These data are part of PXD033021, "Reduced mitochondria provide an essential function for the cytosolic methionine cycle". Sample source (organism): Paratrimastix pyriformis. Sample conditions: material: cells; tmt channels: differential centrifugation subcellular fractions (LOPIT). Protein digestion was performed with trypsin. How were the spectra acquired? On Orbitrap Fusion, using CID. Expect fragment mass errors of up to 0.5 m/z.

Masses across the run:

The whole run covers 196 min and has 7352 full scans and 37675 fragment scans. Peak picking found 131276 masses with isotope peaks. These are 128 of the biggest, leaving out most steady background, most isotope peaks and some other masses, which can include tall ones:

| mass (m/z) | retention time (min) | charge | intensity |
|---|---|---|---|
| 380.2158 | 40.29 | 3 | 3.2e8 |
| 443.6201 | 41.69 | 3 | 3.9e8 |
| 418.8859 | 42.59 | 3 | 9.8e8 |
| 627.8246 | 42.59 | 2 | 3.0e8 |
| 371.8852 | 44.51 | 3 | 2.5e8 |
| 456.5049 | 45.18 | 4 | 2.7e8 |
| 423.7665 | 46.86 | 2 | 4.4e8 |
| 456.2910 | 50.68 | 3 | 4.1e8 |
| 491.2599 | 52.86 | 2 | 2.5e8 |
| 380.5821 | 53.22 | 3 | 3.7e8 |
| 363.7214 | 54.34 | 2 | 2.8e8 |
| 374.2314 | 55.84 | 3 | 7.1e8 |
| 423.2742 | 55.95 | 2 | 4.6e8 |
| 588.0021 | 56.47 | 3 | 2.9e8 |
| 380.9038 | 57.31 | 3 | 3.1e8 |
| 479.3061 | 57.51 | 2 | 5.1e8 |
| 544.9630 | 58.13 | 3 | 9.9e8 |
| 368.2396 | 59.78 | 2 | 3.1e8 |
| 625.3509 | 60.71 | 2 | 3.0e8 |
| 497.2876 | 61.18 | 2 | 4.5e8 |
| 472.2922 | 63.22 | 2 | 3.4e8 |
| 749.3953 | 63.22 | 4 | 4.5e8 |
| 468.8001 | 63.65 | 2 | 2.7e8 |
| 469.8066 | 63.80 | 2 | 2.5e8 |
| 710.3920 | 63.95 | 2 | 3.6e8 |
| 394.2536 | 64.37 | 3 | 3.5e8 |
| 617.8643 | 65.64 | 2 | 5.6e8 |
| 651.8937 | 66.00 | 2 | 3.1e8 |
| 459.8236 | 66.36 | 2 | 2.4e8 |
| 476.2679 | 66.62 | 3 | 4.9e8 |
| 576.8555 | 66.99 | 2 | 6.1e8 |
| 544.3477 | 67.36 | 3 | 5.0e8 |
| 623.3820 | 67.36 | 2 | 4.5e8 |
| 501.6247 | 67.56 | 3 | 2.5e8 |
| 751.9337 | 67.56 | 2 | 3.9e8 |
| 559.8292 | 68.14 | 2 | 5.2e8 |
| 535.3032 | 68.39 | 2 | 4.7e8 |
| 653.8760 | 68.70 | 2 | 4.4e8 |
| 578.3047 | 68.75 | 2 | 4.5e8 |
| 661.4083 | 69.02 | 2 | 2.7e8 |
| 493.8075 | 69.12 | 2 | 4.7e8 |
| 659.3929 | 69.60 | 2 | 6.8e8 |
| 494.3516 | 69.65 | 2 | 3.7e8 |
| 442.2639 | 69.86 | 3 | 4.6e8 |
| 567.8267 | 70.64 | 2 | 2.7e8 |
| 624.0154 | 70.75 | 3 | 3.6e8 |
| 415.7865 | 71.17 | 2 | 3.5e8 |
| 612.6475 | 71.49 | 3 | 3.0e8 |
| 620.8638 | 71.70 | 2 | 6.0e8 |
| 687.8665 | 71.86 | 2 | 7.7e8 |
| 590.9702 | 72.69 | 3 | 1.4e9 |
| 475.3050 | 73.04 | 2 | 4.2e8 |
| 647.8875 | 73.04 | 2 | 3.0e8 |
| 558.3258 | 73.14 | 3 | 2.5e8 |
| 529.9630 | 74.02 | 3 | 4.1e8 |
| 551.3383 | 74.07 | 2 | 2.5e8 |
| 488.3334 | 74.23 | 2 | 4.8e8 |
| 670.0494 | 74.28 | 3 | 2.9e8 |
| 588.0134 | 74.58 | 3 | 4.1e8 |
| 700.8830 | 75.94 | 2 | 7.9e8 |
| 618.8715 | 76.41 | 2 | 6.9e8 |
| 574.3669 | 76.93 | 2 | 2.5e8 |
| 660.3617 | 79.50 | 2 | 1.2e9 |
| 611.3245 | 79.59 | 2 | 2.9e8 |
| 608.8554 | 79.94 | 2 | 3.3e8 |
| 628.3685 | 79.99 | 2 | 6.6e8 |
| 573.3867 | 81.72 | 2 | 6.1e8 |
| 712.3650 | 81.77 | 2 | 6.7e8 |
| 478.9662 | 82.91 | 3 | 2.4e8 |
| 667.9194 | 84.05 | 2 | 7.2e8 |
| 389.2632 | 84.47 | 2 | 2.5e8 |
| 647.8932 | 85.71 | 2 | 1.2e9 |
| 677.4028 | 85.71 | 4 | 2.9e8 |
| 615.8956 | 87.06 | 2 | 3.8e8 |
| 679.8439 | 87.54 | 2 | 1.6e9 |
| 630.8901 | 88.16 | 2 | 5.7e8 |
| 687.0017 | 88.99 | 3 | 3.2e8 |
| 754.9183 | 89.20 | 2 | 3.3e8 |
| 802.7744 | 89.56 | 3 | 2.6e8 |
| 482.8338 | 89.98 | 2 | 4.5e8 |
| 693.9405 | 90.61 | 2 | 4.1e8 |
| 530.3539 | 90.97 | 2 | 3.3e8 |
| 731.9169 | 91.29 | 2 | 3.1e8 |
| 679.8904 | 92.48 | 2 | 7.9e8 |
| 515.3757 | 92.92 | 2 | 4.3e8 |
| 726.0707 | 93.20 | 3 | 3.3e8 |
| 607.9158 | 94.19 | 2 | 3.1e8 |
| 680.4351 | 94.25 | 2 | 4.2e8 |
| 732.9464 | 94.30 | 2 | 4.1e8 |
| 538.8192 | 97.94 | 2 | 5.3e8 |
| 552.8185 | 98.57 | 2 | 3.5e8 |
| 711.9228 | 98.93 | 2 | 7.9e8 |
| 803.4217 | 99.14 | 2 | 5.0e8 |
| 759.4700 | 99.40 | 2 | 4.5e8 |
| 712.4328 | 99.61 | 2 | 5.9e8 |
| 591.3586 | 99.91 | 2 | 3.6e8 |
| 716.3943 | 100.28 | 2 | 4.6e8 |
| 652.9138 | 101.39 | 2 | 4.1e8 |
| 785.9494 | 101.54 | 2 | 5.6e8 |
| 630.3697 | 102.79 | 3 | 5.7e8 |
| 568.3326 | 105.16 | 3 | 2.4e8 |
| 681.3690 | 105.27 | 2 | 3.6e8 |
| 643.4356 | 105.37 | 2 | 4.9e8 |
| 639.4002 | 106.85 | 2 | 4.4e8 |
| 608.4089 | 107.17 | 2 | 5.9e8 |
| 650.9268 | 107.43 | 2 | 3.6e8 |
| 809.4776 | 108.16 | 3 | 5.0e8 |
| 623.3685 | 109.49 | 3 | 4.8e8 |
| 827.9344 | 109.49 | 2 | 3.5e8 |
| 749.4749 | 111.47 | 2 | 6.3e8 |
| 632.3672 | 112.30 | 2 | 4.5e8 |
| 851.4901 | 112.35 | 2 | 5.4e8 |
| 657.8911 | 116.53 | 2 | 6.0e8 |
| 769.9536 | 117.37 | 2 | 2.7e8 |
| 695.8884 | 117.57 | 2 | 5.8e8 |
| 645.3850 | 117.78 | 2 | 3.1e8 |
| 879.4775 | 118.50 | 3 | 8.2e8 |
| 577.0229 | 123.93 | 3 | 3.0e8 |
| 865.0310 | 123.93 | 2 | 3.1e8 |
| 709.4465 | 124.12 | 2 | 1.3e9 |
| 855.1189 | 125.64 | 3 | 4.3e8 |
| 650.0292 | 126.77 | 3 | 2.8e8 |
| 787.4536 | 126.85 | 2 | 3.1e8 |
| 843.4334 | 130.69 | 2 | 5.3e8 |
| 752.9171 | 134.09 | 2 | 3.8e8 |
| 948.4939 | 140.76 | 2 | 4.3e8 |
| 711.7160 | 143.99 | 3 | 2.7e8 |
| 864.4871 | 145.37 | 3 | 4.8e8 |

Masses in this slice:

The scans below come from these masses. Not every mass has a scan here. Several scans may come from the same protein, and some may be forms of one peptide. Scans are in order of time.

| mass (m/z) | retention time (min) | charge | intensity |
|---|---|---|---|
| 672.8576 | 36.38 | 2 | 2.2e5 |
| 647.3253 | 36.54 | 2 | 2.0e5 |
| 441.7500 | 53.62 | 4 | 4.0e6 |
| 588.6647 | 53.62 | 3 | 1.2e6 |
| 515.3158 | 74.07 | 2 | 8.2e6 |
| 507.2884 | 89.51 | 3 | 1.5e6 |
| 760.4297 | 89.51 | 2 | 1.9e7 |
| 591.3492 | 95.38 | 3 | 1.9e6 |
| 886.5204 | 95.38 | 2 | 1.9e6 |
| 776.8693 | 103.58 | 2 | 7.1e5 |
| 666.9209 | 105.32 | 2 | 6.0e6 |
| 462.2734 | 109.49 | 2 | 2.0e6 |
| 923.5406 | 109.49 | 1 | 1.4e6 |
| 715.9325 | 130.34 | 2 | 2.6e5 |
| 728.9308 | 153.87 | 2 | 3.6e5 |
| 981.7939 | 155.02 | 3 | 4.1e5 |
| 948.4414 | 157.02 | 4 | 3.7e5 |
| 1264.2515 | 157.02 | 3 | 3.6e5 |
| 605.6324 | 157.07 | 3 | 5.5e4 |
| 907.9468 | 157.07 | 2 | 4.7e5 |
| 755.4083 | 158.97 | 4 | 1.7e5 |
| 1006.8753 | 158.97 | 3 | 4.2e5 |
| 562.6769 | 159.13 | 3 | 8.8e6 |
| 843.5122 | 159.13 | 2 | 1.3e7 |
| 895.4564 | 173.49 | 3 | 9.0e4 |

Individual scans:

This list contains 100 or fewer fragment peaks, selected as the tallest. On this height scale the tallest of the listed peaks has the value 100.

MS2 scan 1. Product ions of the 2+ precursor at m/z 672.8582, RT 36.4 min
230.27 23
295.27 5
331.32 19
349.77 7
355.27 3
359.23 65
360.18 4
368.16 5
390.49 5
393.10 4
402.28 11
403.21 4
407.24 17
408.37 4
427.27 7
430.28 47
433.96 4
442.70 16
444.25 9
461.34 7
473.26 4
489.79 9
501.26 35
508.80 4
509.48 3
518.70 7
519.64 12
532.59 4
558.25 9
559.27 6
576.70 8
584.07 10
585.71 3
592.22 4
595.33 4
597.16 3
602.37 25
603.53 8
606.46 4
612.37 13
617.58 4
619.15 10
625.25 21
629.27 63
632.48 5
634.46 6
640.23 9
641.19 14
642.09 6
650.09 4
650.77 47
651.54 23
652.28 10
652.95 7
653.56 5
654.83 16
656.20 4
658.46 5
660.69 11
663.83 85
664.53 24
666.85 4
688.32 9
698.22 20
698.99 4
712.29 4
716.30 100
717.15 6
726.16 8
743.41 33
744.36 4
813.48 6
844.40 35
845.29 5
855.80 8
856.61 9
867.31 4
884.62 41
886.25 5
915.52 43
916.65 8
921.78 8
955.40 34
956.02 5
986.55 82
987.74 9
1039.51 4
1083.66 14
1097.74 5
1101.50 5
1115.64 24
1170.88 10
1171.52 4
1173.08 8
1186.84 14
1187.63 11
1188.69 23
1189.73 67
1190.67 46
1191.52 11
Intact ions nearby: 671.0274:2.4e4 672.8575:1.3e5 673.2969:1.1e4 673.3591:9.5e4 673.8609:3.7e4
Match: [+229.1629]-EAATNPAAQSR
Confidence: almost certain
Annotation: {"331.32": "a1", "359.23": "b1", "360.18": "b1+i", "402.28": "a2", "430.28": "b2", "444.25": "y4-NH3", "461.34": "y4", "473.26": "a3", "501.26": "b3", "602.37": "b4", "603.53": "b4+i", "612.37": "y6-NH3", "629.27": "y6", "663.83": "p-H2O²⁺", "716.30": "b5", "717.15": "b5+i", "743.41": "y7", "744.36": "y7+i", "813.48": "b6", "844.40": "y8", "845.29": "y8+i", "884.62": "b7", "915.52": "y9", "916.65": "y9+i", "955.40": "b8", "986.55": "y10", "987.74": "y10+i", "1083.66": "b9"}

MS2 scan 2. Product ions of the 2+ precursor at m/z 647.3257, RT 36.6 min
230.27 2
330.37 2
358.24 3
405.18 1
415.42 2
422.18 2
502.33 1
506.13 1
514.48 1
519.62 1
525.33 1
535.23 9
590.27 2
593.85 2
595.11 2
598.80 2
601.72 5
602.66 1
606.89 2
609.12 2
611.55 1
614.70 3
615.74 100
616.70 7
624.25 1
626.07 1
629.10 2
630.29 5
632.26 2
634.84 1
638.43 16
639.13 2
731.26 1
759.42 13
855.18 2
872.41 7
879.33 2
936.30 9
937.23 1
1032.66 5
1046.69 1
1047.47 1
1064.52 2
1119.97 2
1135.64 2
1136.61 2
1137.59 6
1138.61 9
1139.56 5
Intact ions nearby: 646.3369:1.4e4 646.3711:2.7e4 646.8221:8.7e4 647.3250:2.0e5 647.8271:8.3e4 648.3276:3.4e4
Match: [+229.1629]-QGSQELC[+57.0215]SR
Confidence: almost certain
Annotation: {"358.24": "b1", "422.18": "y3", "535.23": "y4", "630.29": "b4", "638.43": "p-H2O²⁺", "759.42": "b5", "872.41": "b6", "879.33": "y7", "936.30": "y8", "937.23": "y8+i", "1032.66": "b7"}

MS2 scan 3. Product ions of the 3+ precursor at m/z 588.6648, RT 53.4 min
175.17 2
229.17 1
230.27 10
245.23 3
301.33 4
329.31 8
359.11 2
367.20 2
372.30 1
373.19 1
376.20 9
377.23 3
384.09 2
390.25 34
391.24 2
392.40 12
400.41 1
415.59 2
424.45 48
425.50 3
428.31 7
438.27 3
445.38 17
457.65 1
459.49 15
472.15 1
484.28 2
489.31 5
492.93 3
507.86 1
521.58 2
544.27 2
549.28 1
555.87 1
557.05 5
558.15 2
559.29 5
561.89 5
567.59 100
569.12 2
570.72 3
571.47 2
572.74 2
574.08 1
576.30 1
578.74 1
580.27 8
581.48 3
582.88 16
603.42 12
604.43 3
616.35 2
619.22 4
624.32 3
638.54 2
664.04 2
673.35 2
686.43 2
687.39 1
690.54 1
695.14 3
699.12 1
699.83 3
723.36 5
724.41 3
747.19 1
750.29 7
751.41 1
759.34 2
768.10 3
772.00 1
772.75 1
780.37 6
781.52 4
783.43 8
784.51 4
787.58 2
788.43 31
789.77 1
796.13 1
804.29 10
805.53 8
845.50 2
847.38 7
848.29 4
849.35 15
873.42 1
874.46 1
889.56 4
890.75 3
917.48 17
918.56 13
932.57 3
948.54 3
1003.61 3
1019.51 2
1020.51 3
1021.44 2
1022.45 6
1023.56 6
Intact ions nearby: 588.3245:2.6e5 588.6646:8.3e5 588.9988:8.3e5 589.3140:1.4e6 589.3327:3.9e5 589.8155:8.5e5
Match: [+229.1629]-HAWVGHPM[+15.9949]NLK[+229.1629]
Confidence: almost certain
Annotation: {"367.20": "b1", "376.20": "y1", "377.23": "y1+i", "424.45": "y5²⁺", "438.27": "b2", "459.49": "b6²⁺", "489.31": "y2", "570.72": "y8²⁺", "582.88": "p-H2O³⁺", "603.42": "y3", "604.43": "y3+i", "624.32": "b3", "723.36": "b4", "724.41": "b4+i", "750.29": "y4", "751.41": "y4+i", "780.37": "b5", "781.52": "b5+i", "847.38": "y5", "848.29": "y5+i", "917.48": "b6", "918.56": "b6+i"}

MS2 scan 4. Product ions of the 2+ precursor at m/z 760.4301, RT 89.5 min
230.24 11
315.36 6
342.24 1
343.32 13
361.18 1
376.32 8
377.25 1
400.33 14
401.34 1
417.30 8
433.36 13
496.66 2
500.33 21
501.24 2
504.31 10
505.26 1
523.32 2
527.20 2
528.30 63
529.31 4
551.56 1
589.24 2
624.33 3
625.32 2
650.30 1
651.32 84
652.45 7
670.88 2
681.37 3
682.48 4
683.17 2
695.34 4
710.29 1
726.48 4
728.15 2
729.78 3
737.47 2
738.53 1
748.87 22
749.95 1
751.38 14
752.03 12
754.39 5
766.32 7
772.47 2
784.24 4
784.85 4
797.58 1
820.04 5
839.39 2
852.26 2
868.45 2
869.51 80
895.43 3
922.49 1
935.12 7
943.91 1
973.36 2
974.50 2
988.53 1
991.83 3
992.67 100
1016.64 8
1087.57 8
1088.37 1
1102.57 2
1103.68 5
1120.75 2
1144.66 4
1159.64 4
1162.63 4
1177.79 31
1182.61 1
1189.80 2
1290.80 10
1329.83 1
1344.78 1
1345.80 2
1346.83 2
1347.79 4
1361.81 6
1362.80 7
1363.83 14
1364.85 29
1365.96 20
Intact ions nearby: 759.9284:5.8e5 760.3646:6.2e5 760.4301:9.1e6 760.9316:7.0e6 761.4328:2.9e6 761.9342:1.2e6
Match: [+229.1629]-LGQPEDFAGK[+229.1629]
Confidence: almost certain
Annotation: {"315.36": "a1", "343.32": "b1", "376.32": "y1", "377.25": "y1+i", "400.33": "b2", "401.34": "b2+i", "433.36": "y2", "500.33": "a3", "504.31": "y3", "505.26": "y3+i", "528.30": "b3", "529.31": "b3+i", "651.32": "y4", "652.45": "y4+i", "726.48": "a5", "737.47": "b5-NH3", "751.38": "p-H2O²⁺", "754.39": "b5", "869.51": "b6", "895.43": "y6", "974.50": "y7-H2O", "992.67": "y7", "1016.64": "b7", "1087.57": "b8", "1103.68": "y8-NH3", "1120.75": "y8", "1144.66": "b9", "1159.64": "y9-H2O", "1177.79": "y9"}

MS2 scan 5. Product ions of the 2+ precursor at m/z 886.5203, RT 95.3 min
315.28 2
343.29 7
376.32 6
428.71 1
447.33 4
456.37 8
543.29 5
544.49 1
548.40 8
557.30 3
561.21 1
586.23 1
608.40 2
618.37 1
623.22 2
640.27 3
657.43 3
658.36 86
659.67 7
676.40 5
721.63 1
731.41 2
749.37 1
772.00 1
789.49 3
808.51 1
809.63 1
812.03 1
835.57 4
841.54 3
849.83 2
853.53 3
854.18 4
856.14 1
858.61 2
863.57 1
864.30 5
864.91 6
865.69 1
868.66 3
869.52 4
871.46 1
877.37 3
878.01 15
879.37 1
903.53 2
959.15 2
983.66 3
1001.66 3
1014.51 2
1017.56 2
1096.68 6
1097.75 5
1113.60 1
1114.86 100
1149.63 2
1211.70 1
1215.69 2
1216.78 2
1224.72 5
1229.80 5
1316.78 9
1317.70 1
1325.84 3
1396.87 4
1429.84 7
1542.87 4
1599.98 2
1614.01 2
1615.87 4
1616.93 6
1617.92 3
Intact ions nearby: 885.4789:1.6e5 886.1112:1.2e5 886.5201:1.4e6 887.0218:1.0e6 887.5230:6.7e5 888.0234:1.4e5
Match: [+229.1629]-LLSDPNNLQTAK[+229.1629]
Confidence: almost certain
Annotation: {"315.28": "a1", "343.29": "b1", "376.32": "y1", "447.33": "y2", "456.37": "b2", "543.29": "b3", "544.49": "b3+i", "548.40": "y3", "640.27": "b4-H2O", "658.36": "b4", "676.40": "y4", "789.49": "y5", "841.54": "a6", "869.52": "b6", "983.66": "b7", "1114.86": "y8", "1224.72": "b9", "1229.80": "y9", "1316.78": "y10", "1317.70": "y10+i", "1325.84": "b10", "1396.87": "b11", "1429.84": "y11"}

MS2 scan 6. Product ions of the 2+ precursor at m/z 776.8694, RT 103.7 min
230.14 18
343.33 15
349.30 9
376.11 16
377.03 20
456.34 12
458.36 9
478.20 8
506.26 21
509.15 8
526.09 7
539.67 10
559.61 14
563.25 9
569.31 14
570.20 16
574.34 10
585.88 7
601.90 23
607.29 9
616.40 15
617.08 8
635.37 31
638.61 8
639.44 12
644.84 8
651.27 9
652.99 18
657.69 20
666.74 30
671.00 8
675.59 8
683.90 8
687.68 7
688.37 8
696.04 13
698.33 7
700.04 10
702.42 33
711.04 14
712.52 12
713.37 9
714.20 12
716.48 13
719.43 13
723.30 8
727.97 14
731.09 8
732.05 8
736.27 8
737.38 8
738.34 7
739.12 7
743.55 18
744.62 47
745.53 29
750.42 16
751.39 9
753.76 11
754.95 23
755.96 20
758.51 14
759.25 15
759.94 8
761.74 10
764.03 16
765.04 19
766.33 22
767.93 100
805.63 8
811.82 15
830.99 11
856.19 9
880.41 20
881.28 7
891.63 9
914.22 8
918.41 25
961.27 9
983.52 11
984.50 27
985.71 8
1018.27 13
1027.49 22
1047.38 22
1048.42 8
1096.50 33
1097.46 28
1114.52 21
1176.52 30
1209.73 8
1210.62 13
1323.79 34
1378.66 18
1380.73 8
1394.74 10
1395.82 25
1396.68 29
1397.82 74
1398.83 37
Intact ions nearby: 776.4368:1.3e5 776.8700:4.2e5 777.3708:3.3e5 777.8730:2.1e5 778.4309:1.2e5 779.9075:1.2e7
Match: [+229.1629]-FEEMNFSYTR
Confidence: almost certain
Annotation: {"349.30": "a1", "478.20": "a2", "506.26": "b2", "509.15": "y4-NH3", "607.29": "a3", "635.37": "b3", "766.33": "b4", "767.93": "p-H2O²⁺", "880.41": "b5", "881.28": "b5+i", "918.41": "y7", "1027.49": "b6", "1047.38": "y8", "1048.42": "y8+i", "1096.50": "b7-H2O", "1114.52": "b7", "1176.52": "y9", "1378.66": "b9"}

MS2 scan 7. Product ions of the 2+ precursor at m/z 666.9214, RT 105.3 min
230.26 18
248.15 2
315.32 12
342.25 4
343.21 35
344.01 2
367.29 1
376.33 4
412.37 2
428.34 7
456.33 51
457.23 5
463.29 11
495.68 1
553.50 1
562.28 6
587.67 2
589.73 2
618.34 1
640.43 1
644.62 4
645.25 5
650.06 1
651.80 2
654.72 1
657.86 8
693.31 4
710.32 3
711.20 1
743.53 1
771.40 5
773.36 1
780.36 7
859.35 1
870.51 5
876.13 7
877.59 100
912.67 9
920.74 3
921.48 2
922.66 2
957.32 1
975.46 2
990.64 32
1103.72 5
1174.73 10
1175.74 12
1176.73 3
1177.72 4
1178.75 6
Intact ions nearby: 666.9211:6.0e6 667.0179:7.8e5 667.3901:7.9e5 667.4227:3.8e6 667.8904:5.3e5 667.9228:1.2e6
Match: [+229.1629]-ILPSMVSK[+229.1629]
Confidence: almost certain
Annotation: {"315.32": "a1", "343.21": "b1", "376.33": "y1", "428.34": "a2", "456.33": "b2", "457.23": "b2+i", "463.29": "y2", "562.28": "y3", "640.43": "b4", "657.86": "p-H2O²⁺", "693.31": "y4", "771.40": "b5", "780.36": "y5", "870.51": "b6", "877.59": "y6", "990.64": "y7"}

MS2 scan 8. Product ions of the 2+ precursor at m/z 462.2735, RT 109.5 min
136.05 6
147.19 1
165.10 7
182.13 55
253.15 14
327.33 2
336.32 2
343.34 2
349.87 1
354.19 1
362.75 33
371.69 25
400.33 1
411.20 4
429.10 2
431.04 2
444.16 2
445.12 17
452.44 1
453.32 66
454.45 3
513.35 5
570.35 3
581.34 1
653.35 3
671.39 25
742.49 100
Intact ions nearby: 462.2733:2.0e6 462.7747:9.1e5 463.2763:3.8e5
Match: [+229.1629]-LGLGTAY
Confidence: almost certain
Annotation: {"136.05": "imm Y", "165.10": "y1-NH3", "182.13": "y1", "253.15": "y2", "354.19": "y3", "400.33": "b2", "411.20": "y4", "453.32": "p-H2O²⁺", "513.35": "b3", "570.35": "b4", "653.35": "b5-H2O", "671.39": "b5", "742.49": "b6"}

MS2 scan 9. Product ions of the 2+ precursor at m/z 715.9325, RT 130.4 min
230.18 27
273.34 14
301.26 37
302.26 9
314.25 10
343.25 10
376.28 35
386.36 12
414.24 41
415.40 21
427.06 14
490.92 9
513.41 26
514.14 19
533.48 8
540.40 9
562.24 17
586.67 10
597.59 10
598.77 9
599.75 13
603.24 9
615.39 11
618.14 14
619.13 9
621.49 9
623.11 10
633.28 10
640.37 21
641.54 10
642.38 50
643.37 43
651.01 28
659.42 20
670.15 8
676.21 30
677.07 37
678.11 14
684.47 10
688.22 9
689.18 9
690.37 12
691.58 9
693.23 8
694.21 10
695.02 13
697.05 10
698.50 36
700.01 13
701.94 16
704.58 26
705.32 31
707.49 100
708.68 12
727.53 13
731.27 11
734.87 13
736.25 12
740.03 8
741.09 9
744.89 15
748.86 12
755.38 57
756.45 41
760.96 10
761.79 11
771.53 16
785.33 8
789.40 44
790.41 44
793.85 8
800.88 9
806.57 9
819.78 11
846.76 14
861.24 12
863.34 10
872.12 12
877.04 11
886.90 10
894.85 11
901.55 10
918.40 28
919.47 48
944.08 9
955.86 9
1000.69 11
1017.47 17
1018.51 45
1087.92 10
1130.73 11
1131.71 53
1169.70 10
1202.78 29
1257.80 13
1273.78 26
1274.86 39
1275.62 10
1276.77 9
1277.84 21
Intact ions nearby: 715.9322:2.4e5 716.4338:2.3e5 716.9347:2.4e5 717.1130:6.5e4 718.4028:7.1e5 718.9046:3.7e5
Match: [+229.1629]-ALVELPFSVAR
Confidence: almost certain
Annotation: {"301.26": "b1", "386.36": "a2 or y7-H2O²⁺", "414.24": "b2", "513.41": "b3", "642.38": "b4", "676.21": "y6", "755.38": "b5", "789.40": "y7", "918.40": "y8", "1017.47": "y9", "1130.73": "y10"}

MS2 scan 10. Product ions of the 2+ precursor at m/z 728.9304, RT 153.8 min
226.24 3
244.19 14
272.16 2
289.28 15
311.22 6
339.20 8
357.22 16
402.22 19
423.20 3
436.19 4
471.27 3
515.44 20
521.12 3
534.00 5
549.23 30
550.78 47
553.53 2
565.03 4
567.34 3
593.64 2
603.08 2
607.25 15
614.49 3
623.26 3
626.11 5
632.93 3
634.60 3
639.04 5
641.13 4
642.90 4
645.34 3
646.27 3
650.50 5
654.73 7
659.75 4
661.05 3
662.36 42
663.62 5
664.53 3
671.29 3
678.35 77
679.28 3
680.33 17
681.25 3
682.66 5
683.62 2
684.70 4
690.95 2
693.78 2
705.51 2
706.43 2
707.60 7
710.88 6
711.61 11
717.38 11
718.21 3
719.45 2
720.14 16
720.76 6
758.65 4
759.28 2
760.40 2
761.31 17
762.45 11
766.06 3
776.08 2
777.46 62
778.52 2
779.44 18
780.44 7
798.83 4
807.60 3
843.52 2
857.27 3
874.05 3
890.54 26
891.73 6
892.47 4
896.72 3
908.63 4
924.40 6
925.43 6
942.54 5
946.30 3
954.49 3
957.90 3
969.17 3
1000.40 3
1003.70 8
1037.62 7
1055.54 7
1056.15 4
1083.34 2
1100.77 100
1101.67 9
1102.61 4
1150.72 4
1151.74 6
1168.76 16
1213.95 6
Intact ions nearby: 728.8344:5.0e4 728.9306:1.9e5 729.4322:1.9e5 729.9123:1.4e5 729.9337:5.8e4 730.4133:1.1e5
Match: ENLPLIVYLLNR
Confidence: almost certain
Annotation: {"226.24": "b2-H2O", "244.19": "b2", "272.16": "y2-NH3", "289.28": "y2", "339.20": "b3-H2O", "357.22": "b3", "402.22": "y3", "436.19": "b4-H2O", "515.44": "y4", "549.23": "b5-H2O", "550.78": "y9²⁺", "567.34": "b5", "607.25": "y10²⁺", "662.36": "b6-H2O", "678.35": "y5", "679.28": "y5+i", "680.33": "b6", "681.25": "b6+i", "720.14": "p-H2O²⁺", "761.31": "b7-H2O", "777.46": "y6", "778.52": "y6+i", "779.44": "b7", "780.44": "b7+i", "890.54": "y7", "891.73": "y7+i", "942.54": "b8", "1003.70": "y8", "1037.62": "b9-H2O", "1055.54": "b9", "1100.77": "y9", "1101.67": "y9+i", "1150.72": "b10-H2O", "1151.74": "b10-NH3", "1168.76": "b10", "1213.95": "y10"}

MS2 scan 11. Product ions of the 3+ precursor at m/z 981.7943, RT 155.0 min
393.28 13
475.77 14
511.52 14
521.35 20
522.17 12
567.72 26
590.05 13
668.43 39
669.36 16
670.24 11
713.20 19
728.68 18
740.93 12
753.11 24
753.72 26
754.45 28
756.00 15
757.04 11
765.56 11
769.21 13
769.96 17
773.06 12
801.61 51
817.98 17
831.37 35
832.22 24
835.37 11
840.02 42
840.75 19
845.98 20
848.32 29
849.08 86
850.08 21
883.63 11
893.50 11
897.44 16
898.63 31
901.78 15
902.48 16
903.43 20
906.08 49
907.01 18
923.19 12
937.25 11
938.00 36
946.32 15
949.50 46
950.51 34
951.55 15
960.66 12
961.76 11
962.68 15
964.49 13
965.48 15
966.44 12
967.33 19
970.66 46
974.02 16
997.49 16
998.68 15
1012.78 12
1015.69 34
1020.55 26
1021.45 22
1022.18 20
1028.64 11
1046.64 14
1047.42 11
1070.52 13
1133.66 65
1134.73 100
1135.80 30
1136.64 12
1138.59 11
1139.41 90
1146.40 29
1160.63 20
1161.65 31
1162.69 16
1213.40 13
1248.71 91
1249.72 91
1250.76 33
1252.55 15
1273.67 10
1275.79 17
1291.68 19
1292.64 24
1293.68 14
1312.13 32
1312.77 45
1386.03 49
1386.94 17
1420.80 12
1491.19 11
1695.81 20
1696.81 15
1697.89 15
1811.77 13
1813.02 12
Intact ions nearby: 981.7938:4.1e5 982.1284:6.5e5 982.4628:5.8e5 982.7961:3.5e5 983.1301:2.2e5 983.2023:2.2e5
Match: [+229.1629]-NMDYPVAIDPSGYMNTNYFQAFR
Confidence: almost certain
Annotation: {"393.28": "y3", "521.35": "y4", "668.43": "y5", "669.36": "y5+i", "817.98": "b13-H2O²⁺", "831.37": "y6", "832.22": "y6+i", "848.32": "y14²⁺", "883.63": "b14-H2O²⁺", "906.08": "y15²⁺", "949.50": "b6 or b15²⁺", "962.68": "y16²⁺", "1020.55": "b7", "1021.45": "b7+i", "1046.64": "y8", "1133.66": "b8", "1138.59": "b18²⁺", "1160.63": "y9", "1248.71": "b9", "1273.67": "y10-H2O", "1291.68": "y10", "1695.81": "y14", "1696.81": "y14+i"}

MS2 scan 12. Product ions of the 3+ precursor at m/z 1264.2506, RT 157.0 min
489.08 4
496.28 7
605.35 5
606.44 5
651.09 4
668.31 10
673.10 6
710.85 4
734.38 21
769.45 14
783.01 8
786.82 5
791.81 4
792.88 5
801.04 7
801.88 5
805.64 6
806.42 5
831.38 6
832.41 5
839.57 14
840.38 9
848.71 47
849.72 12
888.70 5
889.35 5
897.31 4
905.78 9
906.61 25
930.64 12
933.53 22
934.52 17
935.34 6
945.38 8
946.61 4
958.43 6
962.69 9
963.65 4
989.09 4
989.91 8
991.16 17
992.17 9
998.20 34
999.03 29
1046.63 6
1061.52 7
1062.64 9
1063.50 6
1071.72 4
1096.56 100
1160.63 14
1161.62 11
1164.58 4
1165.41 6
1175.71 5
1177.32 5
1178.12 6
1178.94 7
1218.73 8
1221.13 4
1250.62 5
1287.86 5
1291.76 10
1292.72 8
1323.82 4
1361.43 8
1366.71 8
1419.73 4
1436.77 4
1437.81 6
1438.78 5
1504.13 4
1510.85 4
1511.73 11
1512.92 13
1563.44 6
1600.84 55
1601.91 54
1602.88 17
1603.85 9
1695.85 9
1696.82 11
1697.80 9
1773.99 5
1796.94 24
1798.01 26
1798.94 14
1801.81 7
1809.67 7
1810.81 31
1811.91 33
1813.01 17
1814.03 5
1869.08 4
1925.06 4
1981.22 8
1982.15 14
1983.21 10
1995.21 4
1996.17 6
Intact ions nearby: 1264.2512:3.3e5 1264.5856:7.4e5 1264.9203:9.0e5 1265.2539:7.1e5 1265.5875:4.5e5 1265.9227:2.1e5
Against scan 11, the neutral mass is about 847.37 Da heavier. Recurring here: scan 11's y6, y8, y9, y10, y14, y14²⁺, y15²⁺ and y16²⁺.
Match: [+229.1629]-EFVEAQGANM[+15.9949]DYPVAIDPSGYMNTNYFQAFR
Confidence: almost certain
Annotation: {"605.35": "b3", "668.31": "y5", "734.38": "b4", "831.38": "y6", "848.71": "y14²⁺", "905.78": "y15²⁺", "933.53": "b6", "945.38": "y7", "962.69": "y16²⁺", "991.16": "b16²⁺", "998.20": "y17²⁺", "1046.63": "y8", "1061.52": "b8", "1160.63": "y9", "1161.62": "y9+i", "1175.71": "b9", "1250.62": "b21²⁺", "1291.76": "y10", "1292.72": "y10+i", "1419.73": "b11-H2O", "1436.77": "y11-H2O", "1511.73": "y12", "1600.84": "b12", "1601.91": "b12+i", "1695.85": "y14", "1696.82": "y14+i", "1796.94": "b14", "1798.01": "b14+i", "1810.81": "y15", "1811.91": "y15+i"}

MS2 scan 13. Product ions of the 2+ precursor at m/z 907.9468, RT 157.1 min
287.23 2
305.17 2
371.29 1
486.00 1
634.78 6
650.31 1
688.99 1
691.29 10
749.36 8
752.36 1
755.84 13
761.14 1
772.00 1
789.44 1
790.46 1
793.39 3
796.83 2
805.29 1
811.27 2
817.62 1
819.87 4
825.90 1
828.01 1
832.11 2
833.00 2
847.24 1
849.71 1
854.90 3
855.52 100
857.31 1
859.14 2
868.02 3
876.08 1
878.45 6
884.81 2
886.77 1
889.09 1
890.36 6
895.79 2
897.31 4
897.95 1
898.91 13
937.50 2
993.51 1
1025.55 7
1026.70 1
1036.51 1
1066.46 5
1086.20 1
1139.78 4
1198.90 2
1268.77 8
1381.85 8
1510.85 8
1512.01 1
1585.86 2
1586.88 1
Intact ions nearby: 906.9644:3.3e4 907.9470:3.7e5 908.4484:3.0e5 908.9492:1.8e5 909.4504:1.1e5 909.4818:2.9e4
Match: [+229.1629]-LC[+57.0215]FVEFNELEQAS
Confidence: almost certain
Annotation: {"287.23": "y3-H2O", "305.17": "y3", "749.36": "b4", "878.45": "b5", "898.91": "p-H2O²⁺", "1025.55": "b6", "1026.70": "b6+i", "1066.46": "y9", "1139.78": "b7", "1268.77": "b8", "1381.85": "b9", "1510.85": "b10", "1512.01": "b10+i"}

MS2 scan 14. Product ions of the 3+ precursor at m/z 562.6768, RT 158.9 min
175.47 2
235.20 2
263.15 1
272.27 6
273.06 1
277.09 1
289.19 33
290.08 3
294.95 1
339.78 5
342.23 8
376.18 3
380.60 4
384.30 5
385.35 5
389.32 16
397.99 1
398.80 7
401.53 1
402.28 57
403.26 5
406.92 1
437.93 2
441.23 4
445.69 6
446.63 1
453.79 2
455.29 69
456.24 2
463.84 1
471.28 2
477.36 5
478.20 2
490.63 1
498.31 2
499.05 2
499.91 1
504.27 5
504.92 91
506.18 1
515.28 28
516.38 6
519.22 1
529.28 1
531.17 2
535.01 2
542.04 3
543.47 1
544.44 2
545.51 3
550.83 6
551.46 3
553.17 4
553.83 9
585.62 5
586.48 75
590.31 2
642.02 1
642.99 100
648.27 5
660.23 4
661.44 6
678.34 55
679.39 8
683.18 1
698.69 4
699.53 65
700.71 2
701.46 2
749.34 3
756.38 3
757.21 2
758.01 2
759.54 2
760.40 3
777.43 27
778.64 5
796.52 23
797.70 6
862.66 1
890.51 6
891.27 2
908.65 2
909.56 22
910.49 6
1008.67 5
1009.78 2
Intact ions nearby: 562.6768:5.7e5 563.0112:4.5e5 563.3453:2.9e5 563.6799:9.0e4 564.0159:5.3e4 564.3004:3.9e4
Compared with scan 10, this peptide measures about 229.16 Da heavier. Recurring here: that scan's y2, y3, y4, y5, y6, y7 and y9²⁺. Moved by the same mass: that scan's b5 to 796.52, b6 to 909.56, b7 to 1008.67.
Match: [+229.1629]-ENLPLIVYLLNR
Confidence: almost certain
Annotation: {"289.19": "y2", "389.32": "y6²⁺", "402.28": "y3", "403.26": "y3+i", "455.29": "b6²⁺ or b2-H2O", "498.31": "y4-NH3", "504.92": "b7²⁺", "515.28": "y4", "516.38": "y4+i", "550.83": "y9²⁺", "586.48": "b8²⁺", "642.99": "b9²⁺", "678.34": "y5", "679.39": "y5+i", "699.53": "b10²⁺", "760.40": "y6-NH3", "777.43": "y6", "796.52": "b5", "797.70": "b5+i", "890.51": "y7", "909.56": "b6", "910.49": "b6+i", "1008.67": "b7", "1009.78": "b7+i"}

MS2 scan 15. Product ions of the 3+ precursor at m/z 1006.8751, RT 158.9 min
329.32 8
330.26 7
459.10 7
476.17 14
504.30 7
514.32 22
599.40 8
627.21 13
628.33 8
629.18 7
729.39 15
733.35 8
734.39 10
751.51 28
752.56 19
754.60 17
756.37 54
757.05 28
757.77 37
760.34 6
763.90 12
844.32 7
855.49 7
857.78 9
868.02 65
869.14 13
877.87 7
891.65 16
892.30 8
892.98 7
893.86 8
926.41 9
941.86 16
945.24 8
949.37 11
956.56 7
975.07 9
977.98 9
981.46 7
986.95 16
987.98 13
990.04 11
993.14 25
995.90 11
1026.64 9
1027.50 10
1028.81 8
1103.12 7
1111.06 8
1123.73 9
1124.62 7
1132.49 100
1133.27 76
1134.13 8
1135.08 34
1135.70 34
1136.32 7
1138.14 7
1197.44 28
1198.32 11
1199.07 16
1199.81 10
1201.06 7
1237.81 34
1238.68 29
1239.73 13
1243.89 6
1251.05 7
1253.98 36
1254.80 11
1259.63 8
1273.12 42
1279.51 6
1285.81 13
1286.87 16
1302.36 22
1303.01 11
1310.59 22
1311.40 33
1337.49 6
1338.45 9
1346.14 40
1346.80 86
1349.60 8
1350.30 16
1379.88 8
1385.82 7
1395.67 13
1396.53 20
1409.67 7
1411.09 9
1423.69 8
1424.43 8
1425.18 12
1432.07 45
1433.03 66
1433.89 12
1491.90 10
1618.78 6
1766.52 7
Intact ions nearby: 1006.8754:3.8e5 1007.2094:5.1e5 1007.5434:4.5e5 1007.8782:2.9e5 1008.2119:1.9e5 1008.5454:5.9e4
Match: [+229.1629]-VANLEPTAMEVQLRPLFEQFPGFR
Confidence: almost certain
Annotation: {"329.32": "b1", "476.17": "y4", "514.32": "b3", "733.35": "y6-H2O", "734.39": "y6-NH3", "751.51": "y6", "756.37": "b5", "757.05": "b12²⁺", "891.65": "b14²⁺", "1027.50": "y8", "1132.49": "y19²⁺", "1135.08": "b18²⁺", "1199.07": "b19²⁺", "1237.81": "y10", "1238.68": "y10+i", "1285.81": "b10", "1310.59": "y22²⁺", "1346.14": "y23²⁺", "1349.60": "b22²⁺"}

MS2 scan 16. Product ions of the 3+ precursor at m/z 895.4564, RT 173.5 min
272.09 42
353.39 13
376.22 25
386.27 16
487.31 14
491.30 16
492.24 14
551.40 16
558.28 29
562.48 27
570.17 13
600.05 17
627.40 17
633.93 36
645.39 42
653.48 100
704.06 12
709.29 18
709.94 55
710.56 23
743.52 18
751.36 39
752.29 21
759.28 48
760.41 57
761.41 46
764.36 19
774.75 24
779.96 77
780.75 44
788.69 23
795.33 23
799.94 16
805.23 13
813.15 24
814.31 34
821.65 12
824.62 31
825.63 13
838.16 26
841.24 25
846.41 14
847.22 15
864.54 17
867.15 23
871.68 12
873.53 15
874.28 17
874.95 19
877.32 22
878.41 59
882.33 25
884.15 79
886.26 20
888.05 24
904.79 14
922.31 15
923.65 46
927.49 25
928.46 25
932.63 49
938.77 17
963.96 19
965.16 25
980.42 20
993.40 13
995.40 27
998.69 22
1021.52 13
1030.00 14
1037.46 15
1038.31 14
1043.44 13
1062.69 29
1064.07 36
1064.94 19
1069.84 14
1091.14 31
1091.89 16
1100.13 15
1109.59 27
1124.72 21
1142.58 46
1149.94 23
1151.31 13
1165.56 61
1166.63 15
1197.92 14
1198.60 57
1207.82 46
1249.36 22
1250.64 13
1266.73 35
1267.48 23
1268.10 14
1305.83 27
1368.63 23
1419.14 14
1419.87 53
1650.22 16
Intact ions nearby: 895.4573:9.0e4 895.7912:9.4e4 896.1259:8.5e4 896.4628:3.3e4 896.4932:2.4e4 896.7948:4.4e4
Match: [+229.1629]-VWIDALTNYLTGADYNSATNPR
Confidence: almost certain
Annotation: {"272.09": "y2", "386.27": "y3", "487.31": "y4 or a2", "558.28": "y5", "633.93": "y12²⁺", "645.39": "y6", "743.52": "b4", "751.36": "b11-H2O²⁺", "759.28": "y7", "760.41": "b11²⁺", "779.96": "b12-H2O²⁺", "814.31": "b5", "824.62": "b13²⁺", "922.31": "y8", "927.49": "b6", "1037.46": "y9", "1064.07": "b17²⁺", "1142.58": "b8", "1149.94": "b19²⁺", "1165.56": "y11", "1166.63": "y11+i", "1266.73": "y12", "1305.83": "b9"}

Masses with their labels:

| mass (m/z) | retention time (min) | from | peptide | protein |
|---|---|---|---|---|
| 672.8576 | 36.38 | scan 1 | [+229.1629]-EAATNPAAQSR | methionine--tRNA ligase (A0ABQ8UUG6) |
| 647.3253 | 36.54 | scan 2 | [+229.1629]-QGSQELC[+57.0215]SR | methionine--tRNA ligase (A0ABQ8UUG6) |
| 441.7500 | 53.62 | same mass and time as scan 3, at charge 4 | [+229.1629]-HAWVGHPM[+15.9949]NLK[+229.1629] | Thiol-disulfide oxidoreductase ResA (A0ABQ8UIR7) |
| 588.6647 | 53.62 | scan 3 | [+229.1629]-HAWVGHPM[+15.9949]NLK[+229.1629] | Thiol-disulfide oxidoreductase ResA (A0ABQ8UIR7) |
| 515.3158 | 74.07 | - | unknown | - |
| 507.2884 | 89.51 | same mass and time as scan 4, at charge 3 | [+229.1629]-LGQPEDFAGK[+229.1629] | methionine--tRNA ligase (A0ABQ8UUG6) |
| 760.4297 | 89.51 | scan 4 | [+229.1629]-LGQPEDFAGK[+229.1629] | methionine--tRNA ligase (A0ABQ8UUG6) |
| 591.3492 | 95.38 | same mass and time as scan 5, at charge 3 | [+229.1629]-LLSDPNNLQTAK[+229.1629] | methionine--tRNA ligase (A0ABQ8UUG6) |
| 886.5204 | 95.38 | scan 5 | [+229.1629]-LLSDPNNLQTAK[+229.1629] | methionine--tRNA ligase (A0ABQ8UUG6) |
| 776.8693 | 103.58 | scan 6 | [+229.1629]-FEEMNFSYTR | methionine--tRNA ligase (A0ABQ8UUG6) |
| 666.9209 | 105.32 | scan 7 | [+229.1629]-ILPSMVSK[+229.1629] | Dolichol-phosphate mannosyltransferase subunit 1 (A0ABQ8UKS7) |
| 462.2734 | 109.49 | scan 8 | [+229.1629]-LGLGTAY | Dolichol-phosphate mannosyltransferase subunit 1 (A0ABQ8UKS7) |
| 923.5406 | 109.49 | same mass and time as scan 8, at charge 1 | [+229.1629]-LGLGTAY | Dolichol-phosphate mannosyltransferase subunit 1 (A0ABQ8UKS7) |
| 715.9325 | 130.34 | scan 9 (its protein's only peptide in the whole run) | [+229.1629]-ALVELPFSVAR | Ca2+:Cation Antiporter (A0ABQ8UZ17) (rests on one peptide) |
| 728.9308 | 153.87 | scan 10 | ENLPLIVYLLNR | Dolichol-phosphate mannosyltransferase subunit 1 (A0ABQ8UKS7) |
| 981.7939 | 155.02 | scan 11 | [+229.1629]-NMDYPVAIDPSGYMNTNYFQAFR | Thiol-disulfide oxidoreductase ResA (A0ABQ8UIR7) |
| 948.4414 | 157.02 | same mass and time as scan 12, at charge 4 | [+229.1629]-EFVEAQGANM[+15.9949]DYPVAIDPSGYMNTNYFQAFR | Thiol-disulfide oxidoreductase ResA (A0ABQ8UIR7) |
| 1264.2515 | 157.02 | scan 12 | [+229.1629]-EFVEAQGANM[+15.9949]DYPVAIDPSGYMNTNYFQAFR | Thiol-disulfide oxidoreductase ResA (A0ABQ8UIR7) |
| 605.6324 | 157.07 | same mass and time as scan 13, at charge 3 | [+229.1629]-LC[+57.0215]FVEFNELEQAS | methionine--tRNA ligase (A0ABQ8UUG6) |
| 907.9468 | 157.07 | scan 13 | [+229.1629]-LC[+57.0215]FVEFNELEQAS | methionine--tRNA ligase (A0ABQ8UUG6) |
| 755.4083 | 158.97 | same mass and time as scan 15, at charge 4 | [+229.1629]-VANLEPTAMEVQLRPLFEQFPGFR | methionine--tRNA ligase (A0ABQ8UUG6) |
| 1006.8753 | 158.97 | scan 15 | [+229.1629]-VANLEPTAMEVQLRPLFEQFPGFR | methionine--tRNA ligase (A0ABQ8UUG6) |
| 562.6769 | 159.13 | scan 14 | [+229.1629]-ENLPLIVYLLNR | Dolichol-phosphate mannosyltransferase subunit 1 (A0ABQ8UKS7) |
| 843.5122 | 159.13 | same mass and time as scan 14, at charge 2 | [+229.1629]-ENLPLIVYLLNR | Dolichol-phosphate mannosyltransferase subunit 1 (A0ABQ8UKS7) |
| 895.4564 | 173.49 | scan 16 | [+229.1629]-VWIDALTNYLTGADYNSATNPR | methionine--tRNA ligase (A0ABQ8UUG6) |

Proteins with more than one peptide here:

- Scans 1, 2, 4, 5, 6, 13, 15 and 16: 8 peptides of methionine--tRNA ligase (PAPYR_783, A0ABQ8UUG6). These scans cover residues 398-406, 481-504, 516-528, 789-800, 1100-1109, 1251-1272, 1504-1514 and 1600-1609 of its 1646 residues.
- Scans 3, 11 and 12: 3 peptides of Thiol-disulfide oxidoreductase ResA (PAPYR_6216, A0ABQ8UIR7). These scans cover residues 192-222 and 238-248 of its 877 residues.
- Scans 7, 8, 10 and 14: 3 peptides of Dolichol-phosphate mannosyltransferase subunit 1 (PAPYR_4204, A0ABQ8UKS7). These scans cover residues 15-26, 73-79 and 175-182 of its 251 residues.